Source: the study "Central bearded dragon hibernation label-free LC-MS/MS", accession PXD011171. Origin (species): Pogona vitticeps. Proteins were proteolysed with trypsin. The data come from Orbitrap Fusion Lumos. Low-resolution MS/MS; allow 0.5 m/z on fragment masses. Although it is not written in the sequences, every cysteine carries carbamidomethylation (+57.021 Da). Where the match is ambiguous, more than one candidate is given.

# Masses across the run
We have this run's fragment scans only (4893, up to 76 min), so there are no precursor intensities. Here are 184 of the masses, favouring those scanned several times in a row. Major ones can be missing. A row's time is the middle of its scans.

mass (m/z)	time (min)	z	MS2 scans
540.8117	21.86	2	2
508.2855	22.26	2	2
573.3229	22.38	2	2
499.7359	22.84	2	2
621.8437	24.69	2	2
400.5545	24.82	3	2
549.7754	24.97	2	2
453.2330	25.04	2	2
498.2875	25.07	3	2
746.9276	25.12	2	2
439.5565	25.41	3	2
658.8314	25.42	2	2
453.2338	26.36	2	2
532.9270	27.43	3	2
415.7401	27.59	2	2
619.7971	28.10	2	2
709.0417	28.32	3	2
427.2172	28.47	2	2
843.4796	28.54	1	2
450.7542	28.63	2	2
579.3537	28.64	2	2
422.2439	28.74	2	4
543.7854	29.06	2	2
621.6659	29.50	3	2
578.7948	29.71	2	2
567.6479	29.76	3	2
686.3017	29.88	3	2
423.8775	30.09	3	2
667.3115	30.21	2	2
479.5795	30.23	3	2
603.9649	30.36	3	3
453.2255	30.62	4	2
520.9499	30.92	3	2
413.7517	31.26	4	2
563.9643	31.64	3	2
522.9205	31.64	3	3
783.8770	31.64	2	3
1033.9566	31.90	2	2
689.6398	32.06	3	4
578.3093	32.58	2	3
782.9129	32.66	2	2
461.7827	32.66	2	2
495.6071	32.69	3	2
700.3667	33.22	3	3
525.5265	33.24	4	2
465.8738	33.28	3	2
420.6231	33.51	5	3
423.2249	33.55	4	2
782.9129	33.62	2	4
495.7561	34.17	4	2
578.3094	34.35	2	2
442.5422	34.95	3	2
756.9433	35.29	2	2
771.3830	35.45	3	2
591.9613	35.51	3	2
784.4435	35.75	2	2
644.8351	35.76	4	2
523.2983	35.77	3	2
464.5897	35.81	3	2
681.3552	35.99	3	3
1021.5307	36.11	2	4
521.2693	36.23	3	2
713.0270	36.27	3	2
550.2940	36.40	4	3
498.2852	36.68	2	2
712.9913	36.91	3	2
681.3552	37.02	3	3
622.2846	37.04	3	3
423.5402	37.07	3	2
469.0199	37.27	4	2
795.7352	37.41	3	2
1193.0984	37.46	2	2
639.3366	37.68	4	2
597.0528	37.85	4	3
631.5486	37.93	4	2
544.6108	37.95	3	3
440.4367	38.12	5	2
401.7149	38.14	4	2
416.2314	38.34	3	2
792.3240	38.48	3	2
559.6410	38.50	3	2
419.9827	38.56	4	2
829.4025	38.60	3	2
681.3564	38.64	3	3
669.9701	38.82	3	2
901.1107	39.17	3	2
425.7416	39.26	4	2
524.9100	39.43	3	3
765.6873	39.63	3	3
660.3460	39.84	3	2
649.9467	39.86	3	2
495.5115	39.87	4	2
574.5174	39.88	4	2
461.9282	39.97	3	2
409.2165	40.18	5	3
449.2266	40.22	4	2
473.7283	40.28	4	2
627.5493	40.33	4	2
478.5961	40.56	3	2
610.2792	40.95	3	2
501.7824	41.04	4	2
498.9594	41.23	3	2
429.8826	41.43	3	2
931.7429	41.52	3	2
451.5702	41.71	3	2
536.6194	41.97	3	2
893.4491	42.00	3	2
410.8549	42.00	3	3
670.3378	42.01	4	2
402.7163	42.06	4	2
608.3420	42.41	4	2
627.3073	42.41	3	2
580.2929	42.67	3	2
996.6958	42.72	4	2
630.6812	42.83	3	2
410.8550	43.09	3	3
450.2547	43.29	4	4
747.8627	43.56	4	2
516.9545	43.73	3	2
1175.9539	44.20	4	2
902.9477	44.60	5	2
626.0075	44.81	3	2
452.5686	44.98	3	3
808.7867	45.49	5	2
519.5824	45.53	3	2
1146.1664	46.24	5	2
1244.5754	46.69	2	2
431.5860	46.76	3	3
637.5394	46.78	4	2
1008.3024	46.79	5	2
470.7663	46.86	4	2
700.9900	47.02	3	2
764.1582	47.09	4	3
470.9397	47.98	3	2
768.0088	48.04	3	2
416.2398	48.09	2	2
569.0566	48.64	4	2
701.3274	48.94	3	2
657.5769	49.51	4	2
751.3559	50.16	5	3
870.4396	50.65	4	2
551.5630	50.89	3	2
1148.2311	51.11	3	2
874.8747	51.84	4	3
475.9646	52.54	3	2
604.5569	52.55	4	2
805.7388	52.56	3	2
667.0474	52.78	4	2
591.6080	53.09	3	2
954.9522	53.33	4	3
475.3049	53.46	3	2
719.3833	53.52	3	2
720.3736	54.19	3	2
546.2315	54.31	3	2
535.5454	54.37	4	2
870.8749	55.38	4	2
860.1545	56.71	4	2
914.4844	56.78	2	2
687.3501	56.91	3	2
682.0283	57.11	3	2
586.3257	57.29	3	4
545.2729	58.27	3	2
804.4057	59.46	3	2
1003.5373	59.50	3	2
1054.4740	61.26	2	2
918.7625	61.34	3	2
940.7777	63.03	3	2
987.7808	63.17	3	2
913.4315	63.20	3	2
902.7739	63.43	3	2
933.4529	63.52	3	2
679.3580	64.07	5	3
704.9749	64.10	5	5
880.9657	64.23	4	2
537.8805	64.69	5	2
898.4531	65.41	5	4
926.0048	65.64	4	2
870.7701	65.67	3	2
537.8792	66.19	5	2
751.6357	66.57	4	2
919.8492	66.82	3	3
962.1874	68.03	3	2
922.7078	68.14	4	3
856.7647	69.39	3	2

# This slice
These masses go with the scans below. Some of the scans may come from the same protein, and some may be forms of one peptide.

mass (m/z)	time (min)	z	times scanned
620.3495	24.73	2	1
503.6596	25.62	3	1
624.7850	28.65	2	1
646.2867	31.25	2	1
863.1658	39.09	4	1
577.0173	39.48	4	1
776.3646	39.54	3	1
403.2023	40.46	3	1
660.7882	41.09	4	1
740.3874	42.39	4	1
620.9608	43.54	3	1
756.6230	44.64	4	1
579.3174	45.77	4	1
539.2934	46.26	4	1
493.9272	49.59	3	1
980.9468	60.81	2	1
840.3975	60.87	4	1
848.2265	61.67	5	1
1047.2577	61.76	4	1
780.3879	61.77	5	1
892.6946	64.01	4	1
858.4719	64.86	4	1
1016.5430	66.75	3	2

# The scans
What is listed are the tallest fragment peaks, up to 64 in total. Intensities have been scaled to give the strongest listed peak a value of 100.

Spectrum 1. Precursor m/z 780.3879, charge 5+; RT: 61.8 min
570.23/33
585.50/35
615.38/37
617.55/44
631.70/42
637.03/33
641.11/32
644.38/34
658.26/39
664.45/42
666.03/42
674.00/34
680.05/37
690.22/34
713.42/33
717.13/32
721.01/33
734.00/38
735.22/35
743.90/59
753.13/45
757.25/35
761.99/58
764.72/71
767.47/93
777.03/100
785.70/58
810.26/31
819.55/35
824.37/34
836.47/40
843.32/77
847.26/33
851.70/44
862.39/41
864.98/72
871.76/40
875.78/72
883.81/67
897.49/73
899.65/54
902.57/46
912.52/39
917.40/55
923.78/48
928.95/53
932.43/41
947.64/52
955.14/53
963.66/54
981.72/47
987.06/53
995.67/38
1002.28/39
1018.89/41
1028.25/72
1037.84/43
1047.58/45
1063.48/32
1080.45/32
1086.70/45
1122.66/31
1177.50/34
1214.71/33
Leading candidate: DAKACVIHGTDLKDM[Oxidation]TAEQIDEILQNHTEIVFAR 0.90
From: Sodium/potassium-transporting ATPase subunit alpha (ATP1A3, A0ABM5ETC5)
Identified fragments: b18++ (987.06), y17++ (1028.25), y18++ (1063.48), y9 (1086.70), y10 (1214.71)

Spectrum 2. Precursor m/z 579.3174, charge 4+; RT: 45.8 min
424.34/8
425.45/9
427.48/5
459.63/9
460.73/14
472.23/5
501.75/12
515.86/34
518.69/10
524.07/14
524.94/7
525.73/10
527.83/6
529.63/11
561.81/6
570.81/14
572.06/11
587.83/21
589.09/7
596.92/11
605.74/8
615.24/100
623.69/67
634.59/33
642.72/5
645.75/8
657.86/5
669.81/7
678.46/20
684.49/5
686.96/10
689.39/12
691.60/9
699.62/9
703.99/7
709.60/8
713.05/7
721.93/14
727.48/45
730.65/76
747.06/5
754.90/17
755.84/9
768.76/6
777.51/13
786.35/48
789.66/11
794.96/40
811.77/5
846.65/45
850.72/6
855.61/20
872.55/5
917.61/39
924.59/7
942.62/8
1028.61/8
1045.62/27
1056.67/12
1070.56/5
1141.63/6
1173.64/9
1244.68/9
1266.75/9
Leading candidate: KTAAELLQSQAQQAGGSQTLKR 0.99
From: Septin (SEPTIN6, A0ABM5EW90)
Identified fragments: y9++ (459.63), y17+++ (605.74), y13++ (686.96), b13++ (699.62), b7-H2O (709.60), b7 (727.48), y14++ (730.65), y7 (789.66), y8 (846.65), b8 (855.61), y9 (917.61), b9-H2O (924.59), b9 (942.62), y10-NH3 (1028.61), y10 (1045.62), b11 (1141.63), y11 (1173.64), y12 (1244.68)

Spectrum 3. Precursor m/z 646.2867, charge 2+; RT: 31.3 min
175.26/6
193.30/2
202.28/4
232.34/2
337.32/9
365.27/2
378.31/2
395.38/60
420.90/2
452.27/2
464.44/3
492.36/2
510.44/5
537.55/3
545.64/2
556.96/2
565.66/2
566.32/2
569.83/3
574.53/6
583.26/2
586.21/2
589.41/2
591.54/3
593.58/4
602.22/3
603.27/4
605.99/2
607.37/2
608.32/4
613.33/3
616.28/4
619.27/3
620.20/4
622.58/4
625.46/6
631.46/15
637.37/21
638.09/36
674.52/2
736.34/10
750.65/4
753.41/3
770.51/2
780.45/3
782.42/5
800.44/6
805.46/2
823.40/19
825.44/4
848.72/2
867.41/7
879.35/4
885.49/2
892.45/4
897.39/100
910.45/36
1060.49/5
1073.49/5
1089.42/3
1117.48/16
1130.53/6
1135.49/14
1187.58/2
Leading candidate: SGGYSSSRDYGR 0.99
From: RNA-binding protein 3 (LOC110081131, A0A6J0TXJ0)
Identified fragments: y1 (175.26), b3 (202.28), y2 (232.34), a4 (337.32), b4 (365.27), y3-NH3 (378.31), y3 (395.38), b5 (452.27), y4-H2O (492.36), y4 (510.44), b7-H2O (608.32), precursor-H2O++ (637.37), y6-NH3 (736.34), y6 (753.41), b8 (782.42), y7-NH3 (823.40), b9-H2O (879.35), b9 (897.39), y8-NH3 (910.45), b10 (1060.49), y9-NH3 (1073.49), b11 (1117.48), y10-NH3 (1130.53), y11-NH3 (1187.58)

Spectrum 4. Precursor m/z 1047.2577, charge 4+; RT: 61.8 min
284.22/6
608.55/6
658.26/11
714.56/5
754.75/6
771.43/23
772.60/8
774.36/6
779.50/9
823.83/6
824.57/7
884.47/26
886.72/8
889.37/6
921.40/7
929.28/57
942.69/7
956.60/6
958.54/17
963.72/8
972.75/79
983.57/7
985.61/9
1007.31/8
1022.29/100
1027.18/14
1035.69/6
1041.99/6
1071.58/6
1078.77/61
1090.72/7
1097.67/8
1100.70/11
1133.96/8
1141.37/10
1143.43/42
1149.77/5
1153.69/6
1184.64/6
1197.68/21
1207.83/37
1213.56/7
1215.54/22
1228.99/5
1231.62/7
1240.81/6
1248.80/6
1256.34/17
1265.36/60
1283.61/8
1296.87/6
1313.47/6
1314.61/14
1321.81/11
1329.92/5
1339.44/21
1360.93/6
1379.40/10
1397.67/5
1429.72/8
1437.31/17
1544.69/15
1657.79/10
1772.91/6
Leading candidate: ANTSHFIITDDVDDLDEEIVSPISMQSPCLPSTVRQR 0.99
From: Stromal interaction molecule 1 isoform X1 (STIM1, A0ABM5FVL3)
Identified fragments: b6 (658.26), b7 (771.43), b7 iso1 (772.60), y14++ (823.83), b8 (884.47), b16++ (886.72), y16++ (929.28), y8 (956.60), y25+++ (958.54), y17++ (972.75), b9 (985.61), b18-H2O++ or b18-NH3++ (1007.31), y18++ (1022.29), y19++ (1078.77), b10 (1100.70), y20++ (1143.43), y21++ (1207.83), y10 (1213.56), b11 (1215.54), y22-H2O++ (1256.34), y22++ (1265.36), y11-NH3 (1283.61), b12 (1314.61), y23++ (1321.81), y24++ (1379.40), b13 (1429.72), b14 (1544.69), b15 (1657.79), b16 (1772.91)

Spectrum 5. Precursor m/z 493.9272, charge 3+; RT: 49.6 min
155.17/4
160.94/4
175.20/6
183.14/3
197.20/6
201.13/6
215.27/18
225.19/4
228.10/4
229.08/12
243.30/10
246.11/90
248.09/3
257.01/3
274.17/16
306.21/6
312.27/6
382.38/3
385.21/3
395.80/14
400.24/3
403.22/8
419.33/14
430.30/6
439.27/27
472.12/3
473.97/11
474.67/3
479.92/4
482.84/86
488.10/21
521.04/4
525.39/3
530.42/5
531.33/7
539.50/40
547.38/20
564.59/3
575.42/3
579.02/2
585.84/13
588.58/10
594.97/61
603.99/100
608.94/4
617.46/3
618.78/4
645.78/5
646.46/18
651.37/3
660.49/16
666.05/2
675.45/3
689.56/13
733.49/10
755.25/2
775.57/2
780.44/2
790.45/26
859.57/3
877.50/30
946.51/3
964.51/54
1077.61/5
Leading candidate: CIELSSGSVKLMR 0.99
From: Sodium/potassium-transporting ATPase subunit alpha (ATP1A3, A0ABM5ETC5)
Identified fragments: y1 (175.20), a2 (246.11), b2 (274.17), y2 (306.21), b3-H2O (385.21), y7++ (395.80), b3 (403.22), y3 (419.33), y8++ (439.27), y9-H2O++ (473.97), y9++ (482.84), precursor-H2O+++ (488.10), b10++ (531.33), y10++ (539.50), y4 (547.38), y11-H2O++ (594.97), y11++ (603.99), y5 (646.46), y12++ (660.49), y6 (733.49), y7 (790.45), y8-H2O (859.57), y8 (877.50), y9-H2O (946.51), y9 (964.51), y10 (1077.61)

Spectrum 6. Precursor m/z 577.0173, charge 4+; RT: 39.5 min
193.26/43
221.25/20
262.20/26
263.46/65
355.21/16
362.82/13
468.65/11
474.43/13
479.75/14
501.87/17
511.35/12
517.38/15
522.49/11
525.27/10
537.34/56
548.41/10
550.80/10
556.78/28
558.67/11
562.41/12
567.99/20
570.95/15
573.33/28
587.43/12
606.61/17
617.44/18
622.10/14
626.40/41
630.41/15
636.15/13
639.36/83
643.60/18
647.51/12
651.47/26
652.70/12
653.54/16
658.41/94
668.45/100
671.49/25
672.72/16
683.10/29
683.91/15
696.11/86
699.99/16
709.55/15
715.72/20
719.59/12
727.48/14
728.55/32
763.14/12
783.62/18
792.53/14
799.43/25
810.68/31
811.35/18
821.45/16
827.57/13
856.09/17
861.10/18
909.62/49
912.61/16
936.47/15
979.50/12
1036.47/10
Leading candidate: GYLGPPHQGPPMHHMPGHDSR 0.99
From: Cleavage stimulation factor subunit 2 isoform X1 (CSTF2, A0ABM5EW48)
Identified fragments: a2 (193.26), b2 (221.25), y2 (262.20), y9++ (537.34), y17+++ (639.36), y11++ or y6-NH3 (651.47), y18+++ (658.41), y6 (668.45), y19+++ (696.11), y12++ (699.99), y13++ (728.55), y14++ (792.53), y7 (799.43), b15-H2O++ (810.68), y15++ (861.10), y16++ (909.62), y8 (936.47)

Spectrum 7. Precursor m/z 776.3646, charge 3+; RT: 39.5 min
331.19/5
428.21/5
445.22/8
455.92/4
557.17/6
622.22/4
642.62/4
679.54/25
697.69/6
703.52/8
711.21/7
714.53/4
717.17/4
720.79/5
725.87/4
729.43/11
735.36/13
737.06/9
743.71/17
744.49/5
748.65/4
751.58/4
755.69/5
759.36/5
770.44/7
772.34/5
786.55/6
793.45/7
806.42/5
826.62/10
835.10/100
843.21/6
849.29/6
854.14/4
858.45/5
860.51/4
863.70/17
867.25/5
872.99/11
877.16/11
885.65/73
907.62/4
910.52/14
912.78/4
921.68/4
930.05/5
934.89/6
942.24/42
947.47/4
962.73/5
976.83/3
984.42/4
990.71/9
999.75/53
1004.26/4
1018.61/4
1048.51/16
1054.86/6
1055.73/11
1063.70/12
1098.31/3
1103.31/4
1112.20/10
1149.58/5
Leading candidate: NSQDITPVDNSMDSNIHQRR 0.99
From: Neogenin isoform X1 (NEO1, A0A6J0UFA0)
Identified fragments: y2 (331.19), b4 (445.22), y11++ (679.54), y12++ (737.06), b14-H2O++ (743.71), y13++ (786.55), y14++ (835.10), y15++ (885.65), y7 (910.52), b17++ (934.89), y16++ (942.24), y17-H2O++ or b18-NH3++ (990.71), y17++ (999.75), y18++ (1063.70)

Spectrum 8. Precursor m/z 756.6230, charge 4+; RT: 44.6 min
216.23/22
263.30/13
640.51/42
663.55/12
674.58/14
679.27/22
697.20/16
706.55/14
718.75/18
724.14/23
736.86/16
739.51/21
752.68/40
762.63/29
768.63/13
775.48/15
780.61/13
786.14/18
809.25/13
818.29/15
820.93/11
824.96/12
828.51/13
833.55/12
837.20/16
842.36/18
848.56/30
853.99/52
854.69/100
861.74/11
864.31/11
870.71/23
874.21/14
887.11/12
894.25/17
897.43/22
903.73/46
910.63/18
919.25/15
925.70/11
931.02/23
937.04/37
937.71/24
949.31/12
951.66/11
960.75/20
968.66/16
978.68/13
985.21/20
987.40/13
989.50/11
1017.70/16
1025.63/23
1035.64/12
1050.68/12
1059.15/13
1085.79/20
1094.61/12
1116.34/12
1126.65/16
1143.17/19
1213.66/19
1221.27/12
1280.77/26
Leading candidate: SKTFPACDGSHNKHNESTGDNVGPLILK 0.99
From: CDGSH iron-sulfur domain-containing protein 2 (CISD2, A0ABM5GJX2)
Identified fragments: b2 (216.23), y6 (640.51), y7 (739.51), b14-H2O++ or b7-NH3 (775.48), y24+++ (853.99), y16++ (861.74), y26+++ (937.04), y9 (968.66), y18++ (987.40), y10 (1025.63), y20++ (1059.15), y11 (1126.65), b21++ (1143.17), y12 (1213.66), b23++ (1221.27), y24++ (1280.77)

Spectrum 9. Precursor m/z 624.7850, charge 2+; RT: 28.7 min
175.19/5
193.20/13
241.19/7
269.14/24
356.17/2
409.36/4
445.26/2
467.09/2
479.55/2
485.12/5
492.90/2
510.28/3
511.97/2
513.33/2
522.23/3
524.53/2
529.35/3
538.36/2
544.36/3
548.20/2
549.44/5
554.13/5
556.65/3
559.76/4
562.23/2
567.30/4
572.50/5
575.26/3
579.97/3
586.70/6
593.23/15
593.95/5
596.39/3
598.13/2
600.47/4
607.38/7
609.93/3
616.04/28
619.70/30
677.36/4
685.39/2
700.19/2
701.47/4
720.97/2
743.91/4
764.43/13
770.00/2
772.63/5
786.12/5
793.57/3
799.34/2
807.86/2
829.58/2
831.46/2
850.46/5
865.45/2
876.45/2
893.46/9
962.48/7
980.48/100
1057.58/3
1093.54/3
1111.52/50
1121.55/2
Leading candidate: HMSESQSTSVR 0.99
From: Disks large-associated protein 2 isoform X1 (DLGAP2, A0ABM5GGT7)
Identified fragments: y1 (175.19), a2 (241.19), b2 (269.14), b3 (356.17), y4-NH3 (445.26), b4 (485.12), y5 (549.44), precursor-H2O++ (616.04), y6 (677.36), y7 (764.43), y8-NH3 (876.45), y8 (893.46), y9-H2O (962.48), y9 (980.48), y10-H2O (1093.54), y10 (1111.52)

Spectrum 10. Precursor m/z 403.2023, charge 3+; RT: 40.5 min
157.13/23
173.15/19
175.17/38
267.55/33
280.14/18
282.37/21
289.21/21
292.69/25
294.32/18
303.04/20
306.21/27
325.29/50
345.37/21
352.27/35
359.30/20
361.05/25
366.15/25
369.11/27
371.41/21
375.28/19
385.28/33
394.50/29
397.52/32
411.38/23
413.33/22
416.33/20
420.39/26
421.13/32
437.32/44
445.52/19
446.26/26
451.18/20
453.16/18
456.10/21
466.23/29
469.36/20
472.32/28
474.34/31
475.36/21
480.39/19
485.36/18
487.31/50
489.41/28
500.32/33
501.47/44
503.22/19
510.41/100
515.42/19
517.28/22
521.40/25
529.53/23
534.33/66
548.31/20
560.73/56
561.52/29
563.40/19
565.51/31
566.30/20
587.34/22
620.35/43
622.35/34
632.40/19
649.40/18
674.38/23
Leading candidate: STERLSPMMR 0.99
From: Leucine-rich repeat-containing protein 7 isoform X1 (LRRC7, A0A6J0TRK4)
Identified fragments: y1-H2O (157.13), y1 (175.17), y2-NH3 (289.21), b5++ (294.32), y2 (306.21), precursor-H2O+++ (397.52), y3 (437.32), b4 (474.34), y8++ (510.41), b9++ or y4-NH3 (517.28), y4 (534.33), y9++ (560.73), b5 (587.34), b6 (674.38)

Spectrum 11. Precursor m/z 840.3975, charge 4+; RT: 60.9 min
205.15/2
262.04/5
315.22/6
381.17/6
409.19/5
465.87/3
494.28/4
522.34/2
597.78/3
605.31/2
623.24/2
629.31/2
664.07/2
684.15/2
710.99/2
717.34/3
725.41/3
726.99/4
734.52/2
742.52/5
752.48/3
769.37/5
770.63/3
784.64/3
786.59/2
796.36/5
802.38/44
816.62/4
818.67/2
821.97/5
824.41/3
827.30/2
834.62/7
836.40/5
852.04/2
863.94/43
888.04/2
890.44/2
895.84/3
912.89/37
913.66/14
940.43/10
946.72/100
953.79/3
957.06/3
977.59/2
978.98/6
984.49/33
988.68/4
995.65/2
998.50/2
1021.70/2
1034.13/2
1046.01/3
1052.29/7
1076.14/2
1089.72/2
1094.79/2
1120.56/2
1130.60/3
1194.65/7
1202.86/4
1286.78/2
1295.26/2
Leading candidate: GFGFITFANPENASDAMRAMNGESVDGRQIR 0.99
From: RNA-binding protein 3 (LOC110081131, A0A6J0TXJ0)
Identified fragments: b3 (262.04), b4 (409.19), b5 (522.34), b6-H2O (605.31), b6 (623.24), y5 (629.31), y22+++ (802.38), y24+++ (863.94), y16++ (895.84), y25+++ (912.89), y26-H2O+++ (940.43), y26+++ (946.72), y27+++ (984.49)

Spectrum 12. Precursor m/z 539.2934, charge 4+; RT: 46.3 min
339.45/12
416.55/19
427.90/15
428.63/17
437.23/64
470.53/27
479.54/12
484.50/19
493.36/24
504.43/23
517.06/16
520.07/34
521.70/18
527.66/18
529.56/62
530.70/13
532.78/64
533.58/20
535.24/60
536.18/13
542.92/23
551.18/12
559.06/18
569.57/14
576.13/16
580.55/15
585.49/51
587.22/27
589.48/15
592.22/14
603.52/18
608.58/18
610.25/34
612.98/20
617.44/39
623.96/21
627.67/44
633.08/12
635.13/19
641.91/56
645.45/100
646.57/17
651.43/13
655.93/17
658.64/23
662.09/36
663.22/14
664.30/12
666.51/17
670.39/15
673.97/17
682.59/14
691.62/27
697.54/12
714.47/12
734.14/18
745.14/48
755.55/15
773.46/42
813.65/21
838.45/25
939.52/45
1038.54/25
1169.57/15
Leading candidate: CRSAGIKVIMVTGDHPITAK 0.99
From: Sodium/potassium-transporting ATPase subunit alpha (ATP1A3, A0ABM5ETC5)
Identified fragments: b8++ (437.23), y9++ (470.53), b9++ (493.36), y10++ (520.07), y5 (529.56), y5 iso1 (530.70), b10++ (559.06), y11++ (585.49), b11++ (608.58), y12++ (641.91), b6 (645.45), b6 iso1 (646.57), y6 (666.51), y13++ (691.62), b14++ (745.14), y14++ (755.55), b7 (773.46), b15++ (813.65), y8 (838.45), y9 (939.52), y10 (1038.54), y11 (1169.57)

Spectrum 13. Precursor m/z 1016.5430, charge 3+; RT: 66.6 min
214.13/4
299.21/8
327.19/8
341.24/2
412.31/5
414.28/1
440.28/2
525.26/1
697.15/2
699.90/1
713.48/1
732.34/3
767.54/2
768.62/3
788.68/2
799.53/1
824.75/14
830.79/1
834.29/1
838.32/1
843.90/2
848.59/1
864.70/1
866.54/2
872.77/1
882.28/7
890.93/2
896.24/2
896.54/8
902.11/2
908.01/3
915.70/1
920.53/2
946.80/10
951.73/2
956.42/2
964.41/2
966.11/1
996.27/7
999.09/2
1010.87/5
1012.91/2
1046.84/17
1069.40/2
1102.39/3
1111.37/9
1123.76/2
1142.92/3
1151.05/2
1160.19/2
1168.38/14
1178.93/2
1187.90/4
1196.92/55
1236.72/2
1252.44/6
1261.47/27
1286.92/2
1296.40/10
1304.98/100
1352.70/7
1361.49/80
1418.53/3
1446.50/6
Leading candidate: GVGIISEGNETVEDIAARLNIPVSQVNPR 0.99
From: Sodium/potassium-transporting ATPase subunit alpha (ATP1A3, A0ABM5ETC5)
Identified fragments: b3 (214.13), a4 (299.21), b4 (327.19), a5 (412.31), b5 (440.28), y12++ (697.15), y13++ (732.34), y15++ (824.75), y16++ (882.28), y8 (896.54), y25+++ (908.01), y17++ (946.80), y18++ (996.27), y19++ (1046.84), y20++ (1111.37), y21++ (1168.38), y22++ (1196.92), y23++ (1261.47), y24++ (1304.98), y25++ (1361.49), y27++ (1446.50)

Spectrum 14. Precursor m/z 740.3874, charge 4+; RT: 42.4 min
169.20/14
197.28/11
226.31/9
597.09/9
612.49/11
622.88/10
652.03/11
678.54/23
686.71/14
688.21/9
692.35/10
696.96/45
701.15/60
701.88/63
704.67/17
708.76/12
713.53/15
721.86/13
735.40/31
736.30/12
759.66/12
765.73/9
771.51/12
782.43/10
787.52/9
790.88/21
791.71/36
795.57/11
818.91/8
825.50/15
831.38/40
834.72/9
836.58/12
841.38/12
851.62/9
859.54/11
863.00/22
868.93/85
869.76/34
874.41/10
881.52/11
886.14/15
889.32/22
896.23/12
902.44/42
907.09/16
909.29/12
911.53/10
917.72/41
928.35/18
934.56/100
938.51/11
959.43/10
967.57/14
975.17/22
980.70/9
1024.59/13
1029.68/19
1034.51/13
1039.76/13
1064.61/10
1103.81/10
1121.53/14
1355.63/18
Leading candidate: SAPVLNTAKQDGPVPKPHSVSLNDTETR 0.99
From: Vesicle-associated membrane protein-associated protein A (VAPA, A0A6J0TKX1)
Identified fragments: y12++ (678.54), b21+++ (704.67), y6 (735.40), y6 iso1 (736.30), y21+++ (759.66), y14++ (790.88), y23+++ or y7-NH3 (831.38), y24+++ (868.93), y16++ or b26-H2O+++ (889.32), y17++ (917.72), y26+++ (934.56), y18++ (975.17), y9 (1034.51), y10 (1121.53), y12 (1355.63)

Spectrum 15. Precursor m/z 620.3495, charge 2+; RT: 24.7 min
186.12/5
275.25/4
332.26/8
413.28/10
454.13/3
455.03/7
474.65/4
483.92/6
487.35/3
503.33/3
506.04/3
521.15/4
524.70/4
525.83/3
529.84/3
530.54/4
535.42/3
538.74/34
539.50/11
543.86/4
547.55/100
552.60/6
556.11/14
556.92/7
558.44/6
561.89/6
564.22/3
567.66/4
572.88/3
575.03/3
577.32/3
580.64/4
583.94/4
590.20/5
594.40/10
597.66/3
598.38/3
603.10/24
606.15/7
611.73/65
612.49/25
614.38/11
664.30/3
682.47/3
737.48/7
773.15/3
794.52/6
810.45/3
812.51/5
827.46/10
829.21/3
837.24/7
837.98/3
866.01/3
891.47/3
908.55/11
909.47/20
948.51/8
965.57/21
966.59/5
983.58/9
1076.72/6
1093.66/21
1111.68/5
Leading candidate: KQRPINGNGKQ 0.99
From: Glutathione S-transferase (GSTP1, A0A6J0TKK6)
Identified fragments: y2 (275.25), y3 (332.26), b3 (413.28), y5 (503.33), b10++ (547.55), precursor-H2O++ (611.73), b6 (737.48), b7 (794.52), y8-NH3 (810.45), y8 (827.46), b8-NH3 (891.47), b8 (908.55), b9-NH3 (948.51), b9 (965.57), y9 (983.58), b10-NH3 (1076.72), b10 (1093.66), y10 (1111.68)

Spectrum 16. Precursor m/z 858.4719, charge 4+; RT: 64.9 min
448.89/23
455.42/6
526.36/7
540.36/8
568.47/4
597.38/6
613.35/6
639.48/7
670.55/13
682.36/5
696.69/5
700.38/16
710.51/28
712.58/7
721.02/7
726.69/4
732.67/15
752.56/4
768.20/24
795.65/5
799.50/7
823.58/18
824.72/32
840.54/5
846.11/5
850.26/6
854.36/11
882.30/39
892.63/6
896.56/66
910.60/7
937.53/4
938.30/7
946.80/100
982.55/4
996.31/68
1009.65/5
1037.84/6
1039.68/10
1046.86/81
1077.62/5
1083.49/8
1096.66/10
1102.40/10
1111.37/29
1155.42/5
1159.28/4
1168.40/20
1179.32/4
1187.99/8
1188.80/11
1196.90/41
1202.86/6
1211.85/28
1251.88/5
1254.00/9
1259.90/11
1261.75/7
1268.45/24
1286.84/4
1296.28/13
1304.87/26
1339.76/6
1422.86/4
Against scan 13, the neutral mass is about 383.25 Da heavier. Recurring here: that scan's y16++, y17++, y18++, y19++, y20++, y21++, y22++ and y24++. Moved by the same mass: that scan's b3 to 597.38 (b7 here), b4 to 710.51 (b8 here), b5 to 823.58 (b9 here).
Leading candidate: AIAKGVGIISEGNETVEDIAARLNIPVSQVNPR 0.99
From: Sodium/potassium-transporting ATPase subunit alpha (ATP1A3, A0ABM5ETC5)
Identified fragments: y8++ (448.89), b6 (540.36), b7 (597.38), y5 (613.35), b14++ (670.55), y6-H2O (682.36), y6 (700.38), b8 (710.51), b15++ (721.02), y13++ or b22+++ (732.67), y14++ (768.20), y7 (799.50), b9 (823.58), y15++ (824.72), precursor-H2O++++ (854.36), y16++ (882.30), y8 (896.56), b10 (910.60), y17-H2O++ (937.53), y17++ (946.80), y18++ (996.31), y9 (1009.65), b11 (1039.68), y19++ (1046.86), b12 (1096.66), y20++ (1111.37), y21++ (1168.40), y22++ (1196.90), b24++ (1211.85), b25++ (1268.45), y24++ (1304.87), b14 (1339.76), b15-H2O (1422.86)

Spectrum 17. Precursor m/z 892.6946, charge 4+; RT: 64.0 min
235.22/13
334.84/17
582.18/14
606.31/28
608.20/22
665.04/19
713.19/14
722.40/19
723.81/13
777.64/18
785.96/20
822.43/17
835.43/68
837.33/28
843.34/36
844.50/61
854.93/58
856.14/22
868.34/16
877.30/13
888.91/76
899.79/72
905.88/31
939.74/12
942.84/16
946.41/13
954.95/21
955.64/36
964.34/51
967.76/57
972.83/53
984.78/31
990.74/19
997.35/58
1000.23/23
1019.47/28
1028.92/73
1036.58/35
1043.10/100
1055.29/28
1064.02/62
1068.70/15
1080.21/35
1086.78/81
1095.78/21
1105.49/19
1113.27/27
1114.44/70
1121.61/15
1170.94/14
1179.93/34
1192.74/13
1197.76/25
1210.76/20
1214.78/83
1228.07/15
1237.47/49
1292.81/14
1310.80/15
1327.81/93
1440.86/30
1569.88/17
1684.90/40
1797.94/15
Leading candidate: ACVIHGTDLKDMTAEQIDEILQNHTEIVFAR 0.99
From: Sodium/potassium-transporting ATPase subunit alpha (ATP1A3, A0ABM5ETC5)
Identified fragments: y10++ (608.20), y7 (835.43), y14++ (843.34), b16-H2O++ (877.30), y15++ (899.79), y23+++ (905.88), b17++ (942.84), b9 (967.76), y8 (972.83), b18++ (1000.23), y18++ (1064.02), y9-H2O (1068.70), y28+++ (1080.21), y9 (1086.78), b10 (1095.78), y19-H2O++ (1105.49), y29+++ (1113.27), y19++ (1114.44), y20-H2O++ (1170.94), y20++ (1179.93), b11-H2O (1192.74), y10-NH3 (1197.76), b11 (1210.76), y10 (1214.78), y21++ (1237.47), y11-NH3 (1310.80), y11 (1327.81), y12 (1440.86), y13 (1569.88), y14 (1684.90), y15 (1797.94)

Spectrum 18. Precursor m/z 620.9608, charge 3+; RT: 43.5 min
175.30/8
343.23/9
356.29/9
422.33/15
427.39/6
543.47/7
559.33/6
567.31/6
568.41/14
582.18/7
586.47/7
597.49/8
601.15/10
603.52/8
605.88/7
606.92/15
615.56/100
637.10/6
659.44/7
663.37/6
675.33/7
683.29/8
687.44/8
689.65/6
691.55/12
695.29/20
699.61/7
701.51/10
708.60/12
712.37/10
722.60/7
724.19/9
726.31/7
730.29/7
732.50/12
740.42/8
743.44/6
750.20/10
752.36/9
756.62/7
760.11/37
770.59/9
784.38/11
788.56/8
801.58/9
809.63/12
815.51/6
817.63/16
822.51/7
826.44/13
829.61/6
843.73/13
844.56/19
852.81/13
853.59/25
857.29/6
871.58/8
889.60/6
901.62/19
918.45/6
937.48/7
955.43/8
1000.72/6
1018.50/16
Leading candidate: RADSLASSTEMSMYRR 0.99
From: Leucine-rich repeat-containing protein 7 isoform X1 (LRRC7, A0A6J0TRK4)
Identified fragments: y1 (175.30), b3 (343.23), y6++ (422.33), b5 (543.47), b13-H2O++ (675.33), y5-NH3 (695.29), b7 (701.51), y5 (712.37), y13++ (760.11), b8 (788.56), y14++ (817.63), y6-NH3 (826.44), y15++ (852.81), b9 (889.60), y7-NH3 (955.43), b10 (1018.50)

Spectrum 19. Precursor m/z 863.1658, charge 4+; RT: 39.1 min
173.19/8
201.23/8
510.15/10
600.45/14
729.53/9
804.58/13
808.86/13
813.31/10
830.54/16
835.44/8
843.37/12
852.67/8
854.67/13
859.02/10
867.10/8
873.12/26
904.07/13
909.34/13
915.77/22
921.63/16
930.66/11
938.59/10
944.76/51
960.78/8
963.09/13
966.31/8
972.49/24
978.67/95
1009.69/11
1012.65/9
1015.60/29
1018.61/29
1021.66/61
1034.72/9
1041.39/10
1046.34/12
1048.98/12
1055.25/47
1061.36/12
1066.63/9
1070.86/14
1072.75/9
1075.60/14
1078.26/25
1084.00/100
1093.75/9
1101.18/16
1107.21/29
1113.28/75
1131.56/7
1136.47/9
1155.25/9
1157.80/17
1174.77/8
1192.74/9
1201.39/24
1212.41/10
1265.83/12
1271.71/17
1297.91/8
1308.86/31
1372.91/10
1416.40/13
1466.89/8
Leading candidate: LSSTETSQSQSSHEEFRQEPVGSTTESPIRK 0.99
From: Connector enhancer of kinase suppressor of ras 2 isoform X1 (CNKSR2, A0A6J0T8E1)
Identified fragments: a2 (173.19), b2 (201.23), y5 (600.45), y6 (729.53), y7 (830.54), y15++ (843.37), precursor-H2O++++ (859.02), y23+++ (873.12), y24+++ (915.77), y25+++ (944.76), y9 (1018.61), y28+++ (1055.25), y10 (1075.60), y29+++ (1084.00), y30+++ (1113.28), b11 (1136.47), y20++ (1157.80), y11 (1174.77), y21++ (1201.39), y12 (1271.71), y23++ (1308.86), y24++ (1372.91), y25++ (1416.40), y26++ (1466.89)

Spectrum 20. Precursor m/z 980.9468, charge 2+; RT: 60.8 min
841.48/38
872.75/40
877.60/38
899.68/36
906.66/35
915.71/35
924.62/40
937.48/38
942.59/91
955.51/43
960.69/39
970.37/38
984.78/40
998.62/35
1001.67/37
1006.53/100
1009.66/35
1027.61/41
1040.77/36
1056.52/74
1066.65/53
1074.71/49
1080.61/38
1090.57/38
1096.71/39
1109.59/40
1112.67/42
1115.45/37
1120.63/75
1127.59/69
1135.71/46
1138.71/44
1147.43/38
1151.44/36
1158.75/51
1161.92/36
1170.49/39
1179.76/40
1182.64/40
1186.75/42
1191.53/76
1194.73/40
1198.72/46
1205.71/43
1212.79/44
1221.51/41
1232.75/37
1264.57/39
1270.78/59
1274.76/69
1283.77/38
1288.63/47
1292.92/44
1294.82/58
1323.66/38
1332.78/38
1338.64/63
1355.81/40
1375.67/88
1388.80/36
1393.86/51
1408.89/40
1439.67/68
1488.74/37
Leading candidate: GFGFITFANPENASDAM[Oxidation]R 0.90
From: RNA-binding protein 3 (LOC110081131, A0A6J0TXJ0)
Identified fragments: b8 (841.48), b9 (955.51), y9 (1006.53), y10 (1120.63), y11 (1191.53), y12 (1338.64), y13 (1439.67)

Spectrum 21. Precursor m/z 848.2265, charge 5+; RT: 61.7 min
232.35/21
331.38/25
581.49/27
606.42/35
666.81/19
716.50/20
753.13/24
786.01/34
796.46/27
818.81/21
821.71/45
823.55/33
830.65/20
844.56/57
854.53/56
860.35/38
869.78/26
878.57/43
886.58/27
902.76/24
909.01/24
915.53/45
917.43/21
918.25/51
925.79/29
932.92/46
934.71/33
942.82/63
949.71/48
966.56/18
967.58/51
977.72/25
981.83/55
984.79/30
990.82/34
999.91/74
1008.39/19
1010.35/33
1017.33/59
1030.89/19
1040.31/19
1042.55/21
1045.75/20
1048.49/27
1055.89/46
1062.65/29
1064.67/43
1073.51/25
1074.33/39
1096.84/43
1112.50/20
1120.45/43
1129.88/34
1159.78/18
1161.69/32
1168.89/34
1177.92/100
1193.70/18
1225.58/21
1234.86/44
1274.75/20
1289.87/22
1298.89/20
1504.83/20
Relative to scan 17, this peptide measures about 669.35 Da heavier. Recurring here: scan 17's b9 and b18++. Moved by the same mass: scan 17's y7 to 1504.83 (y13 here).
Leading candidate: ACVIHGTDLKDMTAEQIDEILQNHTEIVFARTSPQQK 0.99
From: Sodium/potassium-transporting ATPase subunit alpha (ATP1A3, A0ABM5ETC5)
Identified fragments: b2 (232.35), b3 (331.38), b5 or y10++ (581.49), y13++ (753.13), y21+++ (823.55), y7 (844.56), b8 (854.53), y15++ (878.57), y23+++ (909.01), y8 (915.53), y24+++ (932.92), b17++ or y16++ (942.82), y25+++ (966.56), b9 (967.58), b18++ (999.91), y9-NH3 (1045.75), y27+++ (1048.49), y18++ (1055.89), y9 (1062.65), b19++ (1064.67), b20-H2O++ or b20-NH3++ (1112.50), y19++ (1120.45), y10 (1161.69), b21-H2O++ or y20-H2O++ (1168.89), y20++ or b21++ (1177.92), b11-NH3 (1193.70), y11 (1274.75), b23++ (1298.89), y13 (1504.83)

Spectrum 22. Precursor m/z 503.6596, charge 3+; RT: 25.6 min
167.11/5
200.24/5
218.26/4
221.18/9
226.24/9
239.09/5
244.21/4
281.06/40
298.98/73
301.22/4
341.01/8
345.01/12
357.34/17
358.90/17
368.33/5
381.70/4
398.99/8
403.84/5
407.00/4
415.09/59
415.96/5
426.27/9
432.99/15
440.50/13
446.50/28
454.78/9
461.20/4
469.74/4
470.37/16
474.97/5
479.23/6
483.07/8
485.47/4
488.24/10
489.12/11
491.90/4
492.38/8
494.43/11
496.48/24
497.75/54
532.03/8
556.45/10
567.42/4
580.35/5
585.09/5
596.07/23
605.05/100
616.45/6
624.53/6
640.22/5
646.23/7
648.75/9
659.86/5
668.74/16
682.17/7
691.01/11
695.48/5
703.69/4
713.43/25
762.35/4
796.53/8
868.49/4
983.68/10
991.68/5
Leading candidate: KPPPPVPKKPAKPK 0.85; or other 0.15
From: Disks large-associated protein 4 isoform X1 (DLGAP4, A0A6J0UF43)
Identified fragments: b2 (226.24), y2 (244.21), y8+++ (298.98), b7++ (357.34), y7++ (398.99), y4-NH3 (426.27), b9++ (485.47), precursor-H2O+++ (497.75), b6 (616.45), y13++ (691.01), b7-H2O (695.48), b7 (713.43), y7 (796.53)

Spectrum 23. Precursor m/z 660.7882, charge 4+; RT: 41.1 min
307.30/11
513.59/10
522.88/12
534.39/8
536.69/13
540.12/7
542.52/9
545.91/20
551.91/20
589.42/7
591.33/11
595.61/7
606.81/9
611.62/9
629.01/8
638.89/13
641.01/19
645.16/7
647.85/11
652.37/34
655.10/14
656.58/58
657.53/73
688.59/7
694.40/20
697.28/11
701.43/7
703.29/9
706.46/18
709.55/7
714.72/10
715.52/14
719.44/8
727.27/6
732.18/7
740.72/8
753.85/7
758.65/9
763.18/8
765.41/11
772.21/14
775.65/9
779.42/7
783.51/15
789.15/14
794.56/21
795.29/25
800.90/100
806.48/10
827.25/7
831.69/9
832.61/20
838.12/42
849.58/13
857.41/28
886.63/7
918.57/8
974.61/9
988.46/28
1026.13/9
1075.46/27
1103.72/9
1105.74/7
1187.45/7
Leading candidate: KISTCTDHELENHSMYCVQCK 0.99
From: E3 ubiquitin-protein ligase TRIM9 isoform X1 (TRIM9, A0ABM5FC67)
Identified fragments: y2 (307.30), b13+++ (522.88), y4 (534.39), b9++ (536.69), b14+++ (551.91), precursor-H2O++++ (656.58), b11++ (657.53), y5 (694.40), b17+++ (703.29), b12++ (714.72), y11-H2O++ (719.44), b13++ (783.51), b7 (806.48), b14++ (827.25), y20+++ (838.12), y13++ (849.58), y6 (857.41), y7 (988.46), y16++ (1026.13), y8 (1075.46), b18++ (1103.72)

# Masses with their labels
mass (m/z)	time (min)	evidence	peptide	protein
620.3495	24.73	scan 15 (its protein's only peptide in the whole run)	KQRPINGNGKQ	GSTP1 (rests on one peptide)
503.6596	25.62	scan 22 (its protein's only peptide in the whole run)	KPPPPVPKKPAKPK	DLGAP4 (rests on one peptide)
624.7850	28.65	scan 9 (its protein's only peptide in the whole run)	HMSESQSTSVR	DLGAP2 (rests on one peptide)
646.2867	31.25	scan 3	SGGYSSSRDYGR	RNA-binding protein 3 (A0A6J0TXJ0)
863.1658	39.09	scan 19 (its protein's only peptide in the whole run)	LSSTETSQSQSSHEEFRQEPVGSTTESPIRK	CNKSR2 (rests on one peptide)
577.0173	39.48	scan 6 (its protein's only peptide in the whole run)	GYLGPPHQGPPMHHMPGHDSR	CSTF2 (rests on one peptide)
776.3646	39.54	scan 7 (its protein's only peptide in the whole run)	NSQDITPVDNSMDSNIHQRR	NEO1 (rests on one peptide)
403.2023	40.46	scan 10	STERLSPMMR	LRRC7
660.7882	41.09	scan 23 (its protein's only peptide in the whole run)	KISTCTDHELENHSMYCVQCK	TRIM9 (rests on one peptide)
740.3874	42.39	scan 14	SAPVLNTAKQDGPVPKPHSVSLNDTETR	VAPA
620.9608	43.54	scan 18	RADSLASSTEMSMYRR	LRRC7
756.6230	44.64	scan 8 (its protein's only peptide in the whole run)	SKTFPACDGSHNKHNESTGDNVGPLILK	CISD2 (rests on one peptide)
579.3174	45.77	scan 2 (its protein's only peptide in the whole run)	KTAAELLQSQAQQAGGSQTLKR	SEPTIN6 (rests on one peptide)
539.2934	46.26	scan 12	CRSAGIKVIMVTGDHPITAK	ATP1A3
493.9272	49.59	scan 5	CIELSSGSVKLMR	ATP1A3
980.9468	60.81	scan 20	GFGFITFANPENASDAM[Oxidation]R	RNA-binding protein 3 (A0A6J0TXJ0)
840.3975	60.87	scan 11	GFGFITFANPENASDAMRAMNGESVDGRQIR	RNA-binding protein 3 (A0A6J0TXJ0)
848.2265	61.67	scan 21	ACVIHGTDLKDMTAEQIDEILQNHTEIVFARTSPQQK	ATP1A3
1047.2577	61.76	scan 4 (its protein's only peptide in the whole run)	ANTSHFIITDDVDDLDEEIVSPISMQSPCLPSTVRQR	STIM1 (rests on one peptide)
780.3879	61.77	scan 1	DAKACVIHGTDLKDM[Oxidation]TAEQIDEILQNHTEIVFAR	ATP1A3
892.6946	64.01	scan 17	ACVIHGTDLKDMTAEQIDEILQNHTEIVFAR	ATP1A3
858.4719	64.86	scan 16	AIAKGVGIISEGNETVEDIAARLNIPVSQVNPR	ATP1A3
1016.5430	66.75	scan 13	GVGIISEGNETVEDIAARLNIPVSQVNPR	ATP1A3

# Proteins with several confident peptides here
- Scans 1, 5, 12, 13, 16, 17 and 21: 7 peptides of Sodium/potassium-transporting ATPase subunit alpha (ATP1A3, A0ABM5ETC5). These scans cover residues 463-475 and 610-702 of its 1027 residues.
- Scans 3, 11 and 20: 3 peptides of RNA-binding protein 3 (LOC110081131, A0A6J0TXJ0). These scans cover residues 48-78 and 120-131 of its 152 residues.
- Scans 10 and 18: 2 peptides of Leucine-rich repeat-containing protein 7 isoform X1 (LRRC7, A0A6J0TRK4). These scans cover residues 862-871 and 1048-1063 of its 1473 residues.